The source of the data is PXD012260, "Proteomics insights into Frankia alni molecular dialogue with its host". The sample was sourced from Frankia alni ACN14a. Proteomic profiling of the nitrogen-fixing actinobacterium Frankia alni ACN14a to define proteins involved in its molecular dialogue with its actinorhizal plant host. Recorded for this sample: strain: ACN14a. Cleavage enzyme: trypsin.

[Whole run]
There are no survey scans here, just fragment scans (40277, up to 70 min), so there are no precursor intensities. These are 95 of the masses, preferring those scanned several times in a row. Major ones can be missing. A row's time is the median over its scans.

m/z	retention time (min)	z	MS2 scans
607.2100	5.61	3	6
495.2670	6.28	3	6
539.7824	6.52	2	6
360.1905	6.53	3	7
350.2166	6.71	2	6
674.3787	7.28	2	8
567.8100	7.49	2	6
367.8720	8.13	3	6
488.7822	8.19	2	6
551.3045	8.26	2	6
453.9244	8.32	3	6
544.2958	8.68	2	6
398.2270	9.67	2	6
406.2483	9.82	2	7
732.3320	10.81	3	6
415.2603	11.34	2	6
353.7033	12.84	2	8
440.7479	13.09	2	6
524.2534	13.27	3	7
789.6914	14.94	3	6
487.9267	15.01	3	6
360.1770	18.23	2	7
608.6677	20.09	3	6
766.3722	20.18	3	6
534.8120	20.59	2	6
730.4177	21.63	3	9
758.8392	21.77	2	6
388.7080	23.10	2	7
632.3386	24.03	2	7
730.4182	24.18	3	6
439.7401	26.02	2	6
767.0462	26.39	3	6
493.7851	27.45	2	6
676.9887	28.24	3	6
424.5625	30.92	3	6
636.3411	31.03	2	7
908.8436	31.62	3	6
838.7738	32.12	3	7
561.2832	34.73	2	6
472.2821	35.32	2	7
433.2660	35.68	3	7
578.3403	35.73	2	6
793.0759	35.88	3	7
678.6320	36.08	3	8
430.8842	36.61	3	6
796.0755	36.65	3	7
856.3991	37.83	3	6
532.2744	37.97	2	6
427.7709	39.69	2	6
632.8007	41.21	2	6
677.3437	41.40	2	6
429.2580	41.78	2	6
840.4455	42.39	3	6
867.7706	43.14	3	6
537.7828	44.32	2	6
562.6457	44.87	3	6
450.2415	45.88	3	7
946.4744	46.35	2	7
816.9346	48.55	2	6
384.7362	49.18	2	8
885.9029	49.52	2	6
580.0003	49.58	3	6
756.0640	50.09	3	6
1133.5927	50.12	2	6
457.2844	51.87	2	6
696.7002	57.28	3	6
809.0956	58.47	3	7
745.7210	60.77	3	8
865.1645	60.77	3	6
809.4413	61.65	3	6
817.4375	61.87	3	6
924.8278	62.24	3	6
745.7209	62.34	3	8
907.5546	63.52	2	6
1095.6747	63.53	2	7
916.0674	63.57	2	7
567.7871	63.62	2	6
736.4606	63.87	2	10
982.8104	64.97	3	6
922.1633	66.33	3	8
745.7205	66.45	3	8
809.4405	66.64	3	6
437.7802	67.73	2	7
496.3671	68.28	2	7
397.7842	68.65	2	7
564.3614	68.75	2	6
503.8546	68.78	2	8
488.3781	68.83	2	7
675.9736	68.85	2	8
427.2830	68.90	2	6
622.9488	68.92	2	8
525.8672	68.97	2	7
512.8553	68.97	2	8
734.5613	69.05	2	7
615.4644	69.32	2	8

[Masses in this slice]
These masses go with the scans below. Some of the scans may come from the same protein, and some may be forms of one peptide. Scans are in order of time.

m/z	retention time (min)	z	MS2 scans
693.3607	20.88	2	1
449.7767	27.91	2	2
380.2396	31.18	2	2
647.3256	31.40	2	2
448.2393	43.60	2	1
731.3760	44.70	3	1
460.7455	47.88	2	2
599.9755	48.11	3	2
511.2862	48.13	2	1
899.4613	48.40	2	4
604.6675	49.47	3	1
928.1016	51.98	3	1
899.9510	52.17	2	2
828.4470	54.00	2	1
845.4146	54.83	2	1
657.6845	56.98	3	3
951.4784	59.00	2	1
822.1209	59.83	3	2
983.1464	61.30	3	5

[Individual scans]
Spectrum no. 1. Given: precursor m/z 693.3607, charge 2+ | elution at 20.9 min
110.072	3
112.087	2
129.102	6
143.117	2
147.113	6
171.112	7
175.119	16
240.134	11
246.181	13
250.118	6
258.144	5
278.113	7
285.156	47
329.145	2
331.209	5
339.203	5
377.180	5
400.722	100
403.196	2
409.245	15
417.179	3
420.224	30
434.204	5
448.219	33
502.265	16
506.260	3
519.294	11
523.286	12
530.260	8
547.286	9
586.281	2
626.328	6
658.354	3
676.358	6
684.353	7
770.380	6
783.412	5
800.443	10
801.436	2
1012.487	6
Peptide call: ASVVGGDPSREVGR
Match confidence: fairly confident, 90%
From: CobQ/CobB/MinD/ParA nucleotide binding domain-containing protein (FRAAL1312, Q0RR49)
Peak labels: 175.119 [y1] | 331.209 [y3] | 800.443 [y7] | 400.722 [y7^2] | 258.144 [b3] | 586.281 [b7] | 783.412 [y7-NH3] | 1012.487 [y10-NH3] | 240.134 [b3-H2O] | 339.203 [b4-H2O] | 684.353 [prec-H2O^2] | 329.145 [int. VGGD] | 626.328 [int. PSREVG] | 112.087 [Imm-R-NH3]

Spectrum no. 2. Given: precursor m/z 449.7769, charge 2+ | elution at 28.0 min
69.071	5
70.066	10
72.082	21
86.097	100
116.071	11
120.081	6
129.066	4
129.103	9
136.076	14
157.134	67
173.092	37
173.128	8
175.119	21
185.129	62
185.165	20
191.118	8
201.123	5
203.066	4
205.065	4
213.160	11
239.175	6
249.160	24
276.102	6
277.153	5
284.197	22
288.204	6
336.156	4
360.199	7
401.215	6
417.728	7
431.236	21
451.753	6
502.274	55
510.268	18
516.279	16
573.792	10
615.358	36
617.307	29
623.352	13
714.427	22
Peptide call: AIVLAAQGR
Match confidence: confident, 99%
From: Short chain 3-hydroxyacyl-CoA dehydrogenase / enoyl-CoA hydratase (FRAAL5547, Q0RED0)
Peak labels: 175.119 [y1] | 360.199 [y3] | 431.236 [y4] | 502.274 [y5] | 615.358 [y6] | 714.427 [y7] | 185.129 [b2] | 284.197 [b3] | 157.134 [a2] | 185.165 [int. IV-CO] | 213.160 [int. IV] | 72.082 [Imm-V] | 86.097 [Imm-L/I]

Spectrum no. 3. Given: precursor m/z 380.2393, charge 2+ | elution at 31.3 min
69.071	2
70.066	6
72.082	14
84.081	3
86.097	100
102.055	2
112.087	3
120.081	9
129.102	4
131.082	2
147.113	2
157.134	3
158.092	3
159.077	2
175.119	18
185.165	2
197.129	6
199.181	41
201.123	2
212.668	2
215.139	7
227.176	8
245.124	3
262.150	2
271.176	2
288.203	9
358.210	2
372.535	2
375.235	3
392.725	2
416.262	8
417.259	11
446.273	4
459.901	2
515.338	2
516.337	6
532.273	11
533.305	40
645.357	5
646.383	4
Peptide call: LLSALSR
Match confidence: confident, 99%
From: S-adenosyl-L-methionine-dependent methyltransferase (FRAAL3616, Q0RJQ3)
Peak labels: 175.119 [y1] | 262.150 [y2] | 375.235 [y3] | 446.273 [y4] | 533.305 [y5] | 646.383 [y6] | 227.176 [b2] | 158.092 [y1-NH3] | 245.124 [y2-NH3] | 358.210 [y3-NH3] | 199.181 [a2] | 131.082 [int. SA-CO] | 159.077 [int. SA] | 201.123 [int. LS] | 86.097 [Imm-L/I] | 112.087 [Imm-R-NH3]

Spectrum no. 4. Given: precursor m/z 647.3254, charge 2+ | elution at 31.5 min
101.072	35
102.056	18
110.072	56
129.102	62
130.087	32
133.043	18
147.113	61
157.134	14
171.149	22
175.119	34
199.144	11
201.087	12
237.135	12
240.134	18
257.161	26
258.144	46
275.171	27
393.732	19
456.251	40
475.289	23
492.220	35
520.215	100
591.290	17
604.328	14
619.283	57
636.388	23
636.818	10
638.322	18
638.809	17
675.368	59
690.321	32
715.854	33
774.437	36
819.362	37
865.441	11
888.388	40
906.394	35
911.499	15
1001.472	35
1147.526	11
Peptide call: (pyro)-QAAEHVAESLQK
Match confidence: confident, 99%
From: Single-stranded DNA-binding protein (ssb, Q0RAR5)
Peak labels: 147.113 [y1] | 275.171 [y2] | 475.289 [y4] | 604.328 [y5] | 675.368 [y6] | 774.437 [y7] | 911.499 [y8] | 456.251 [y8^2] | 520.215 [b5] | 619.283 [b6] | 690.321 [b7] | 819.362 [b8] | 906.394 [b9] | 129.102 [y1-H2O] | 130.087 [y1-NH3] | 257.161 [y2-H2O] | 258.144 [y2-NH3] | 888.388 [b9-H2O] | 1001.472 [b10-H2O] | 492.220 [a5] | 591.290 [a6] | 638.322 [prec-H2O^2] | 638.809 [prec-NH3^2] | 201.087 [int. AE] | 237.135 [int. HV] | 101.072 [Imm-Q] | 102.056 [Imm-E] | 110.072 [Imm-H]

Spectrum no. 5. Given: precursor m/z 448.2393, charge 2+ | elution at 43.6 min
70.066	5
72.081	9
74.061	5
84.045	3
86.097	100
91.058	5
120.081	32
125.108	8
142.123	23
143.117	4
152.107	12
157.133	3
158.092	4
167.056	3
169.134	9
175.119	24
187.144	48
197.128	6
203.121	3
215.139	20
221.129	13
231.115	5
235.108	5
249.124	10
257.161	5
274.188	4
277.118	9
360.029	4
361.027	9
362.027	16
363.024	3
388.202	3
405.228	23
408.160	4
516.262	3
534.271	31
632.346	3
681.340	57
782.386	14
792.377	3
Peptide call: LTFEMVR
Match confidence: confident, 99%
From: S-adenosyl-L-methionine-dependent methyltransferase (FRAAL3616, Q0RJQ3)
Peak labels: 175.119 [y1] | 274.188 [y2] | 405.228 [y3] | 534.271 [y4] | 681.340 [y5] | 782.386 [y6] | 215.139 [b2] | 158.092 [y1-NH3] | 257.161 [y2-NH3] | 388.202 [y3-NH3] | 516.262 [y4-H2O] | 197.128 [b2-H2O] | 187.144 [a2] | 203.121 [int. MV-CO] | 221.129 [int. TF-CO] | 231.115 [int. MV] | 249.124 [int. TF] | 277.118 [int. FE] | 408.160 [int. FEM] | 72.081 [Imm-V] | 74.061 [Imm-T] | 84.045 [Imm-E-H2O] | 86.097 [Imm-L/I] | 120.081 [Imm-F]

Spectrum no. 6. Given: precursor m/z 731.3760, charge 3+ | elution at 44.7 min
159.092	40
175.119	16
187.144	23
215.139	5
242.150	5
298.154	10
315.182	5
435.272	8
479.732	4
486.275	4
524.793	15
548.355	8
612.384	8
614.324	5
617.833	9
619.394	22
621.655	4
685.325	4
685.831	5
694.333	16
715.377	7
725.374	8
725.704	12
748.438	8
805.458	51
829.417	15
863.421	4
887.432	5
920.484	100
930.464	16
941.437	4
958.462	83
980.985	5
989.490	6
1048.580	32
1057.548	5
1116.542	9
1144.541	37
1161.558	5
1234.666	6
Peptide call: TLDRQTNEWKDGEALFLR
Match confidence: confident, 99%
From: Single-stranded DNA-binding protein (ssb, Q0RAR5)
Peak labels: 175.119 [y1] | 435.272 [y3] | 548.355 [y4] | 619.394 [y5] | 748.438 [y6] | 805.458 [y7] | 920.484 [y8] | 1048.580 [y9] | 524.793 [y9^2] | 1234.666 [y10] | 617.833 [y10^2] | 621.655 [y15^3] | 989.490 [y16^2] | 215.139 [b2] | 614.324 [b5] | 715.377 [b6] | 829.417 [b7] | 958.462 [b8] | 479.732 [b8^2] | 1144.541 [b9] | 694.333 [b11^2] | 980.985 [y16-NH3^2] | 941.437 [b8-NH3] | 685.325 [b11-H2O^2] | 187.144 [a2] | 930.464 [a8] | 1116.542 [a9] | 725.374 [prec-H2O^3] | 725.704 [prec-NH3^3] | 315.182 [int. WK] | 159.092 [Imm-W] | 685.831 [b11-H2O^2 isotope]

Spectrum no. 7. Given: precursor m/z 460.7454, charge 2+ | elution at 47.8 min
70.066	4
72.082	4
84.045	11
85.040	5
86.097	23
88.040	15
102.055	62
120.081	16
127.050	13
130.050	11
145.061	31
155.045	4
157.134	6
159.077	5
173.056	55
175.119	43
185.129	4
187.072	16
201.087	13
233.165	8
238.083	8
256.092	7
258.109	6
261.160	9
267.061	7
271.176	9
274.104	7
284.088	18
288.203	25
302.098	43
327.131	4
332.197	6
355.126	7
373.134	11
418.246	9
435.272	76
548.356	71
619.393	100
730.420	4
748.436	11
Against scan 6, this peptide measures about 1271.63 Da lighter. Shared peaks include scan 6's y1, y3, y4, y5 and y6.
Peptide call: DGEALFLR
Match confidence: confident, 99%
From: Single-stranded DNA-binding protein (ssb, Q0RAR5)
Peak labels: 175.119 [y1] | 288.203 [y2] | 435.272 [y3] | 548.356 [y4] | 619.393 [y5] | 748.436 [y6] | 173.056 [b2] | 302.098 [b3] | 373.134 [b4] | 271.176 [y2-NH3] | 418.246 [y3-NH3] | 730.420 [y6-H2O] | 155.045 [b2-H2O] | 284.088 [b3-H2O] | 355.126 [b4-H2O] | 88.040 [a1] | 145.061 [a2] | 274.104 [a3] | 157.134 [int. AL-CO] | 159.077 [int. GE-CO] | 185.129 [int. AL] | 187.072 [int. GE] | 201.087 [int. EA] | 233.165 [int. LF-CO] | 258.109 [int. GEA] | 261.160 [int. LF] | 332.197 [int. ALF] | 84.045 [Imm-E-H2O] | 86.097 [Imm-L/I] | 102.055 [Imm-E] | 120.081 [Imm-F]

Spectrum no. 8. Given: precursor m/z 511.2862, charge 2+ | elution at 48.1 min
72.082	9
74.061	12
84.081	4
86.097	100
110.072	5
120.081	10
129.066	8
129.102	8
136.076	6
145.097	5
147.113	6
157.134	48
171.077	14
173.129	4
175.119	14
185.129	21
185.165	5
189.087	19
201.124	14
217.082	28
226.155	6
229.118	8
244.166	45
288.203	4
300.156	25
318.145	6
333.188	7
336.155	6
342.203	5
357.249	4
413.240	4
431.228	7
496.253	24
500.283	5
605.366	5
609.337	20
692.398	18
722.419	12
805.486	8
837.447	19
Peptide call: ALDLLYTGR
Match confidence: confident, 99%
From: Short chain 3-hydroxyacyl-CoA dehydrogenase / enoyl-CoA hydratase (FRAAL5547, Q0RED0)
Peak labels: 175.119 [y1] | 333.188 [y3] | 496.253 [y4] | 609.337 [y5] | 722.419 [y6] | 837.447 [y7] | 185.129 [b2] | 300.156 [b3] | 413.240 [b4] | 157.134 [a2] | 201.124 [int. LD-CO] | 229.118 [int. LD] | 342.203 [int. LDL] | 74.061 [Imm-T] | 86.097 [Imm-L/I] | 136.076 [Imm-Y]
Looks chimeric with: TDISFTLPK, charge 2, m/z 511.28; its peaks: 147.113 [y1] | 217.082 [b2] | 244.166 [y2] | 357.249 [y3] | 605.366 [y5] | 692.398 [y6] | 805.486 [y7]

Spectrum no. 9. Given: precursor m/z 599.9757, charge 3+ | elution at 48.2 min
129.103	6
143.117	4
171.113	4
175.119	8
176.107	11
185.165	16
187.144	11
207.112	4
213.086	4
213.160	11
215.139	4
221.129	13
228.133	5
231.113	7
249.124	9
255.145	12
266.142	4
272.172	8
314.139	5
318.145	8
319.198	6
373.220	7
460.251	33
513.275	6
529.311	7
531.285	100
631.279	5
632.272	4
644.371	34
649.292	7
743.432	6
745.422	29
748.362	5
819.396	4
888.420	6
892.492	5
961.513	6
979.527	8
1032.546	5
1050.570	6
Peptide call: FTSNGAAVASFTIASTPR
Match confidence: confident, 99%
From: Single-stranded DNA-binding protein (ssb, Q0RAR5)
Peak labels: 175.119 [y1] | 272.172 [y2] | 373.220 [y3] | 460.251 [y4] | 531.285 [y5] | 644.371 [y6] | 745.422 [y7] | 892.492 [y8] | 979.527 [y9] | 1050.570 [y10] | 249.124 [b2] | 649.292 [b7] | 748.362 [b8] | 819.396 [b9] | 255.145 [y2-NH3] | 513.275 [y5-H2O] | 961.513 [y9-H2O] | 1032.546 [y10-H2O] | 231.113 [b2-H2O] | 318.145 [b3-H2O] | 631.279 [b7-H2O] | 632.272 [b7-NH3] | 888.420 [b10-H2O] | 221.129 [a2] | 143.117 [int. AV-CO] | 171.113 [int. AV] | 187.144 [int. TI-CO] | 215.139 [int. TI]

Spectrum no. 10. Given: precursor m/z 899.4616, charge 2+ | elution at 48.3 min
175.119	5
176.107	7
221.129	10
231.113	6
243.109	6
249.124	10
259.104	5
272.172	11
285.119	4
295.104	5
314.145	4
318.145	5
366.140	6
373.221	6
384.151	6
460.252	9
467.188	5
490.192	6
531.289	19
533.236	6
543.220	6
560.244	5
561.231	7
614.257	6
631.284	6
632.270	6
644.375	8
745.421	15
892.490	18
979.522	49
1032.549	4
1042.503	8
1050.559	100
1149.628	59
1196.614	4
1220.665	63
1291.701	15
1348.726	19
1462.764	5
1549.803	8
The same neutral mass as scan 9, at another charge and at about the same time. The peaks in common include that scan's y3, y4, y5, y6, y7, y8, y9 and y10.
Peptide call: FTSNGAAVASFTIASTPR
Match confidence: confident, 99%
From: Single-stranded DNA-binding protein (ssb, Q0RAR5)
Peak labels: 175.119 [y1] | 272.172 [y2] | 373.221 [y3] | 460.252 [y4] | 531.289 [y5] | 644.375 [y6] | 745.421 [y7] | 892.490 [y8] | 979.522 [y9] | 1050.559 [y10] | 1149.628 [y11] | 1220.665 [y12] | 1291.701 [y13] | 1348.726 [y14] | 1462.764 [y15] | 1549.803 [y16] | 249.124 [b2] | 1032.549 [y10-H2O] | 231.113 [b2-H2O] | 318.145 [b3-H2O] | 490.192 [b5-NH3] | 560.244 [b6-H2O] | 561.231 [b6-NH3] | 631.284 [b7-H2O] | 632.270 [b7-NH3] | 221.129 [a2] | 243.109 [int. NGA] | 259.104 [int. SNG] | 314.145 [int. NGAA]

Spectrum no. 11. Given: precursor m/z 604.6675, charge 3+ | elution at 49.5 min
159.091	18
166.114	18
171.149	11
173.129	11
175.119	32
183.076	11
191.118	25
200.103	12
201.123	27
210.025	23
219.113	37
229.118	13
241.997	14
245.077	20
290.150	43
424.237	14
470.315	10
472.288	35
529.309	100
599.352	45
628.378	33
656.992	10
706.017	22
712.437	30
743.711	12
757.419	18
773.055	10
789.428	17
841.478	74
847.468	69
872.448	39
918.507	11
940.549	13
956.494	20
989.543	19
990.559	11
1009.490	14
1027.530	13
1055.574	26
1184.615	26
Peptide call: RTVIELEVDEVGPSLR
Match confidence: confident, 99%
From: Single-stranded DNA-binding protein (ssb, Q0RAR5)
Peak labels: 175.119 [y1] | 472.288 [y4] | 529.309 [y5] | 628.378 [y6] | 757.419 [y7] | 872.448 [y8] | 599.352 [b5] | 712.437 [b6] | 841.478 [b7] | 940.549 [b8] | 1055.574 [b9] | 1184.615 [b10] | 173.129 [int. TV-CO] | 201.123 [int. TV] | 229.118 [int. EV] | 245.077 [int. DE]

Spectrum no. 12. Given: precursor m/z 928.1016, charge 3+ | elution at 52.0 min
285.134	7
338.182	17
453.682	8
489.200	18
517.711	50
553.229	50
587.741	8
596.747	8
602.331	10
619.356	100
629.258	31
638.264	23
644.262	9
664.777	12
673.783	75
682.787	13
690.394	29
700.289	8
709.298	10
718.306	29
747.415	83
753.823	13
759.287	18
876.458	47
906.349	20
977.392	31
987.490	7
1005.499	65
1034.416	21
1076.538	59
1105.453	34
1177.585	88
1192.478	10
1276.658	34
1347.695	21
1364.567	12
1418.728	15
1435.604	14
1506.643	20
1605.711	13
Peptide call: HFC(cam)AGADFAGASTAAAVTAEEGAPALYR
Match confidence: confident, 99%
From: Short chain 3-hydroxyacyl-CoA dehydrogenase / enoyl-CoA hydratase (FRAAL5547, Q0RED0)
Peak labels: 338.182 [y2] | 619.356 [y5] | 690.394 [y6] | 747.415 [y7] | 876.458 [y8] | 1005.499 [y9] | 1076.538 [y10] | 1177.585 [y11] | 1276.658 [y12] | 1347.695 [y13] | 1418.728 [y14] | 285.134 [b2] | 644.262 [b6] | 759.287 [b7] | 906.349 [b8] | 453.682 [b8^2] | 977.392 [b9] | 489.200 [b9^2] | 1034.416 [b10] | 517.711 [b10^2] | 1105.453 [b11] | 553.229 [b11^2] | 1192.478 [b12] | 596.747 [b12^2] | 1364.567 [b14] | 682.787 [b14^2] | 1435.604 [b15] | 718.306 [b15^2] | 1506.643 [b16] | 753.823 [b16^2] | 1605.711 [b17] | 602.331 [y5-NH3] | 987.490 [y9-H2O] | 587.741 [b12-H2O^2] | 638.264 [b13-H2O^2] | 673.783 [b14-H2O^2] | 709.298 [b15-H2O^2]

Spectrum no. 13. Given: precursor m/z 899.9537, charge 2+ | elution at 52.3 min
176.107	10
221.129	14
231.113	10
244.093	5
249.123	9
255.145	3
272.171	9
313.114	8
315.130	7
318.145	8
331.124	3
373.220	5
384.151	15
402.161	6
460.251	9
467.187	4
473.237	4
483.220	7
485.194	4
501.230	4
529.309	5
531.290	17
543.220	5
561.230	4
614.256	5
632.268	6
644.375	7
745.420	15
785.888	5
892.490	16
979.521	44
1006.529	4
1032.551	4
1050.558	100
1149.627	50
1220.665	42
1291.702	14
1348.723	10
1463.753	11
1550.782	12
Compared with scan 10, this peptide measures about 0.98 Da heavier. Shared peaks include scan 10's y7, y8, y9, y10, y11, y12, y13 and y14. Shifted by that mass: scan 10's y15 to 1463.753, y16 to 1550.782.
Peptide call: FTSN(deam)GAAVASFTIASTPR
Match confidence: confident, 99%
From: Single-stranded DNA-binding protein (ssb, Q0RAR5)
Peak labels: 272.171 [y2] | 373.220 [y3] | 460.251 [y4] | 531.290 [y5] | 644.375 [y6] | 745.420 [y7] | 892.490 [y8] | 979.521 [y9] | 1050.558 [y10] | 1149.627 [y11] | 1220.665 [y12] | 1291.702 [y13] | 1348.723 [y14] | 1463.753 [y15] | 1550.782 [y16] | 249.123 [b2] | 255.145 [y2-NH3] | 1032.551 [y10-H2O] | 231.113 [b2-H2O] | 318.145 [b3-H2O] | 561.230 [b6-H2O] | 632.268 [b7-H2O] | 221.129 [a2] | 244.093 [int. N(deam)GA] | 315.130 [int. N(deam)GAA] | 331.124 [int. SN(deam)GA]

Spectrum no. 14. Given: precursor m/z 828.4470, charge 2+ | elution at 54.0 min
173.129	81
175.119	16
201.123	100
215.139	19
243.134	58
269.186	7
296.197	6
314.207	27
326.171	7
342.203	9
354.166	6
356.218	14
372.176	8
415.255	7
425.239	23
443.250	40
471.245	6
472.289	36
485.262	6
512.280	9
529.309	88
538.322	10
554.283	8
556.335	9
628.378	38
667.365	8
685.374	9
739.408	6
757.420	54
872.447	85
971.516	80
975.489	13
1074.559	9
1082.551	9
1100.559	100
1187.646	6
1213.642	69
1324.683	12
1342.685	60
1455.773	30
Relative to scan 11, this peptide measures about 156.10 Da lighter. Recurring here: scan 11's y1, y4, y5, y6, y7 and y8. Moved by the same mass: scan 11's b5 to 443.250 (b4 here), b6 to 556.335 (b5 here), b7 to 685.374 (b6 here).
Peptide call: TVIELEVDEVGPSLR
Match confidence: confident, 99%
From: Single-stranded DNA-binding protein (ssb, Q0RAR5)
Peak labels: 175.119 [y1] | 472.289 [y4] | 529.309 [y5] | 628.378 [y6] | 757.420 [y7] | 872.447 [y8] | 971.516 [y9] | 1100.559 [y10] | 1213.642 [y11] | 1342.685 [y12] | 1455.773 [y13] | 201.123 [b2] | 314.207 [b3] | 443.250 [b4] | 556.335 [b5] | 685.374 [b6] | 512.280 [y5-NH3] | 739.408 [y7-H2O] | 1082.551 [y10-H2O] | 1324.683 [y12-H2O] | 296.197 [b3-H2O] | 425.239 [b4-H2O] | 538.322 [b5-H2O] | 667.365 [b6-H2O] | 173.129 [a2] | 415.255 [a4] | 215.139 [int. IE-CO] | 243.134 [int. IE] | 342.203 [int. VIE] | 354.166 [int. ELE-H2O] | 356.218 [int. IEL] | 372.176 [int. ELE] | 471.245 [int. ELEV] | 485.262 [int. IELE]

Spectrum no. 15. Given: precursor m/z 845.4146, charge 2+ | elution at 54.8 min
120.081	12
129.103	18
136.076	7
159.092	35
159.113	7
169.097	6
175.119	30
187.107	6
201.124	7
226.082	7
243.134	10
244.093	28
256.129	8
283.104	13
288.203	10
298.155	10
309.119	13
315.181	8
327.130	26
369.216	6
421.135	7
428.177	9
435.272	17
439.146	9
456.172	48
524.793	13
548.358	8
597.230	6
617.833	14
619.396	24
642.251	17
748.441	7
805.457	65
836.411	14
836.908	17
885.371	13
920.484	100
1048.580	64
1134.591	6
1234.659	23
Relative to scan 6, the neutral mass is about 502.29 Da lighter. The peaks in common include scan 6's y5, y6, y7, y8, y9, y9^2, y10 and y10^2. Moved by the same mass: scan 6's b7 to 327.130 (b3 here), b8 to 456.172 (b4 here), b9 to 642.251 (b5 here).
Peptide call: (pyro)-QTNEWKDGEALFLR
Match confidence: confident, 99%
From: Single-stranded DNA-binding protein (ssb, Q0RAR5)
Peak labels: 175.119 [y1] | 288.203 [y2] | 435.272 [y3] | 548.358 [y4] | 619.396 [y5] | 748.441 [y6] | 805.457 [y7] | 920.484 [y8] | 1048.580 [y9] | 524.793 [y9^2] | 1234.659 [y10] | 617.833 [y10^2] | 327.130 [b3] | 456.172 [b4] | 642.251 [b5] | 885.371 [b7] | 309.119 [b3-H2O] | 439.146 [b4-NH3] | 428.177 [a4] | 836.411 [prec-H2O^2] | 836.908 [prec-NH3^2] | 226.082 [int. NE-H2O] | 244.093 [int. NE] | 315.181 [int. WK] | 120.081 [Imm-F] | 159.092 [Imm-W]

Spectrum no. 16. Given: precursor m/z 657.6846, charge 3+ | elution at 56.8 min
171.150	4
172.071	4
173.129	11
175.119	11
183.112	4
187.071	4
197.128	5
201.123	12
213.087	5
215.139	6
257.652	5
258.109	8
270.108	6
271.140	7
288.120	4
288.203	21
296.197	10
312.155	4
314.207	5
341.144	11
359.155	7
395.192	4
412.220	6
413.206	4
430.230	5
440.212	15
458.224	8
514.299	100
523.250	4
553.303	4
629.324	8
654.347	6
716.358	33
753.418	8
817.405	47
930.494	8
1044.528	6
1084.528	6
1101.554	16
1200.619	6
Peptide call: AGETVITVVGNLTSDPELR
Match confidence: confident, 99%
From: Single-stranded DNA-binding protein (ssb, Q0RAR5)
Peak labels: 175.119 [y1] | 288.203 [y2] | 514.299 [y4] | 257.652 [y4^2] | 629.324 [y5] | 716.358 [y6] | 817.405 [y7] | 930.494 [y8] | 1044.528 [y9] | 1101.554 [y10] | 1200.619 [y11] | 258.109 [b3] | 359.155 [b4] | 458.224 [b5] | 1084.528 [y10-NH3] | 341.144 [b4-H2O] | 440.212 [b5-H2O] | 553.303 [b6-H2O] | 654.347 [b7-H2O] | 753.418 [b8-H2O] | 430.230 [a5] | 172.071 [int. GN] | 173.129 [int. TV-CO] | 183.112 [int. TV-H2O] | 187.071 [int. GE] | 197.128 [int. IT-H2O] | 201.123 [int. TV] | 213.087 [int. DP] | 215.139 [int. IT] | 270.108 [int. GET-H2O] | 271.140 [int. VGN] | 288.120 [int. GET] | 296.197 [int. TVI-H2O] | 314.207 [int. TVI]

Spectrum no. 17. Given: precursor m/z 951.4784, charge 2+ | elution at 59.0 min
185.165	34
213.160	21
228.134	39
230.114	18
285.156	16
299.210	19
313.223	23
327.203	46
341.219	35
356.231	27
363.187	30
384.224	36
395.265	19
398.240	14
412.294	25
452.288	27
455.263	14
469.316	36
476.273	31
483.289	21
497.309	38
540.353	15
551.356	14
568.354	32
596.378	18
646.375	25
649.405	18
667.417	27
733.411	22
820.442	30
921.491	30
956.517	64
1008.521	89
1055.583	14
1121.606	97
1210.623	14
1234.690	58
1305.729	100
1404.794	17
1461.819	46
Peptide call: QTMWADLVPAIQAATER at M+1
Match confidence: tentative, 40%
Also possible: another sequence or form - tentative, 60%
From: Short chain 3-hydroxyacyl-CoA dehydrogenase / enoyl-CoA hydratase (FRAAL5547, Q0RED0), if the peptide is right
Peak labels: 956.517 [y9] | 1055.583 [y10] | 230.114 [b2]

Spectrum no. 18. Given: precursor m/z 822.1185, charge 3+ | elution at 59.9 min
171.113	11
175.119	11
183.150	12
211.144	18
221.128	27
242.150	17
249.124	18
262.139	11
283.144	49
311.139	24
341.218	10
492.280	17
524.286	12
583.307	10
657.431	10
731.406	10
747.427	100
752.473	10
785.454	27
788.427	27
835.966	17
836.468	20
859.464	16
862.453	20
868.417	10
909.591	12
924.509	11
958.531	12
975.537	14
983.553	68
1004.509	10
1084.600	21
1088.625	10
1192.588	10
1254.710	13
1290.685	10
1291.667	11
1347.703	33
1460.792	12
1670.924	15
Peptide call: QLGVAAVIPADATAEVVAGAVVEASR
Match confidence: fairly confident, 90%
From: CobQ/CobB/MinD/ParA nucleotide binding domain-containing protein (FRAAL1312, Q0RR49)
Peak labels: 175.119 [y1] | 731.406 [y7] | 788.427 [y8] | 859.464 [y9] | 958.531 [y10] | 242.150 [b2] | 752.473 [b8]
Looks chimeric with: YFAGLVAAPLLGSDLLDPAGHLRP, charge 3, m/z 821.78; its peaks: 311.139 [b2] | 747.427 [y7] | 862.453 [y8] | 975.537 [y9] | 1088.625 [y10] | 1290.685 [y12] | 1347.703 [y13] | 1460.792 [y14] | 1670.924 [y16]

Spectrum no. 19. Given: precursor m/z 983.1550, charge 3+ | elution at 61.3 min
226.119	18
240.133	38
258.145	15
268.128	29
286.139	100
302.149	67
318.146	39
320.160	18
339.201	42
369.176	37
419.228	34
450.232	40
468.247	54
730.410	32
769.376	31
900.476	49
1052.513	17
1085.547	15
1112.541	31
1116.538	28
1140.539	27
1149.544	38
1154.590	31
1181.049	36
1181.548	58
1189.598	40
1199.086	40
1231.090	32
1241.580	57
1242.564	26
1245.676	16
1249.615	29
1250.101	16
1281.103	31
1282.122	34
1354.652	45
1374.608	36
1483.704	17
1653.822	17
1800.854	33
Peptide call: unidentified
Some peaks fit a peptide that may have been co-isolated: EGVVTVEESNTFGLELELTEGM(ox)RFDK, charge 3, m/z 982.48; its peaks: 286.139 [b3] | 1112.541 [y9] | 1241.580 [y10] | 1483.704 [y12] | 1653.822 [y14]

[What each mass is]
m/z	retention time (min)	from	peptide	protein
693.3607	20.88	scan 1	ASVVGGDPSREVGR	CobQ/CobB/MinD/ParA nucleotide binding domain-containing protein (Q0RR49)
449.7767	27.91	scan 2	AIVLAAQGR	Short chain 3-hydroxyacyl-CoA dehydrogenase / enoyl-CoA hydratase (Q0RED0)
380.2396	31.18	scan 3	LLSALSR	S-adenosyl-L-methionine-dependent methyltransferase (Q0RJQ3)
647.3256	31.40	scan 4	(pyro)-QAAEHVAESLQK	ssb
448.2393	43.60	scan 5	LTFEMVR	S-adenosyl-L-methionine-dependent methyltransferase (Q0RJQ3)
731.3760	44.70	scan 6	TLDRQTNEWKDGEALFLR	ssb
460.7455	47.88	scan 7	DGEALFLR	ssb
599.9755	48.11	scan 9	FTSNGAAVASFTIASTPR	ssb
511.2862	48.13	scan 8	ALDLLYTGR	Short chain 3-hydroxyacyl-CoA dehydrogenase / enoyl-CoA hydratase (Q0RED0)
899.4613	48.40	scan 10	FTSNGAAVASFTIASTPR	ssb
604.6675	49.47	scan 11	RTVIELEVDEVGPSLR	ssb
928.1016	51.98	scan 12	HFC(cam)AGADFAGASTAAAVTAEEGAPALYR	Short chain 3-hydroxyacyl-CoA dehydrogenase / enoyl-CoA hydratase (Q0RED0)
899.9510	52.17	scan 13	FTSN(deam)GAAVASFTIASTPR	ssb
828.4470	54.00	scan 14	TVIELEVDEVGPSLR	ssb
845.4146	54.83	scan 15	(pyro)-QTNEWKDGEALFLR	ssb
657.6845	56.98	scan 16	AGETVITVVGNLTSDPELR	ssb
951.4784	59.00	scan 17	QTMWADLVPAIQAATER at M+1 (only a guess)	Short chain 3-hydroxyacyl-CoA dehydrogenase / enoyl-CoA hydratase (Q0RED0), if the peptide is right
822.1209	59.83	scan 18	QLGVAAVIPADATAEVVAGAVVEASR	CobQ/CobB/MinD/ParA nucleotide binding domain-containing protein (Q0RR49)
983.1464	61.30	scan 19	unlabelled	-

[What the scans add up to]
- Scans 1 and 18: 2 peptides of CobQ/CobB/MinD/ParA nucleotide binding domain-containing protein (FRAAL1312, Q0RR49). These scans cover residues 94-119 and 360-373 of its 443 residues.
- Scans 2, 8 and 12: 3 peptides of Short chain 3-hydroxyacyl-CoA dehydrogenase / enoyl-CoA hydratase (FRAAL5547, Q0RED0). These scans cover residues 52-88 and 158-166 of its 260 residues. Scan 17 may belong here too.
- Scans 3 and 5: 2 peptides of S-adenosyl-L-methionine-dependent methyltransferase (FRAAL3616, Q0RJQ3). These scans cover residues 51-57 and 229-235 of its 303 residues.
- Scans 4, 6, 7, 9, 10, 11, 13, 14, 15 and 16: 8 peptides of Single-stranded DNA-binding protein (ssb, Q0RAR5). These scans cover residues 2-56, 62-73 and 96-111 of its 187 residues.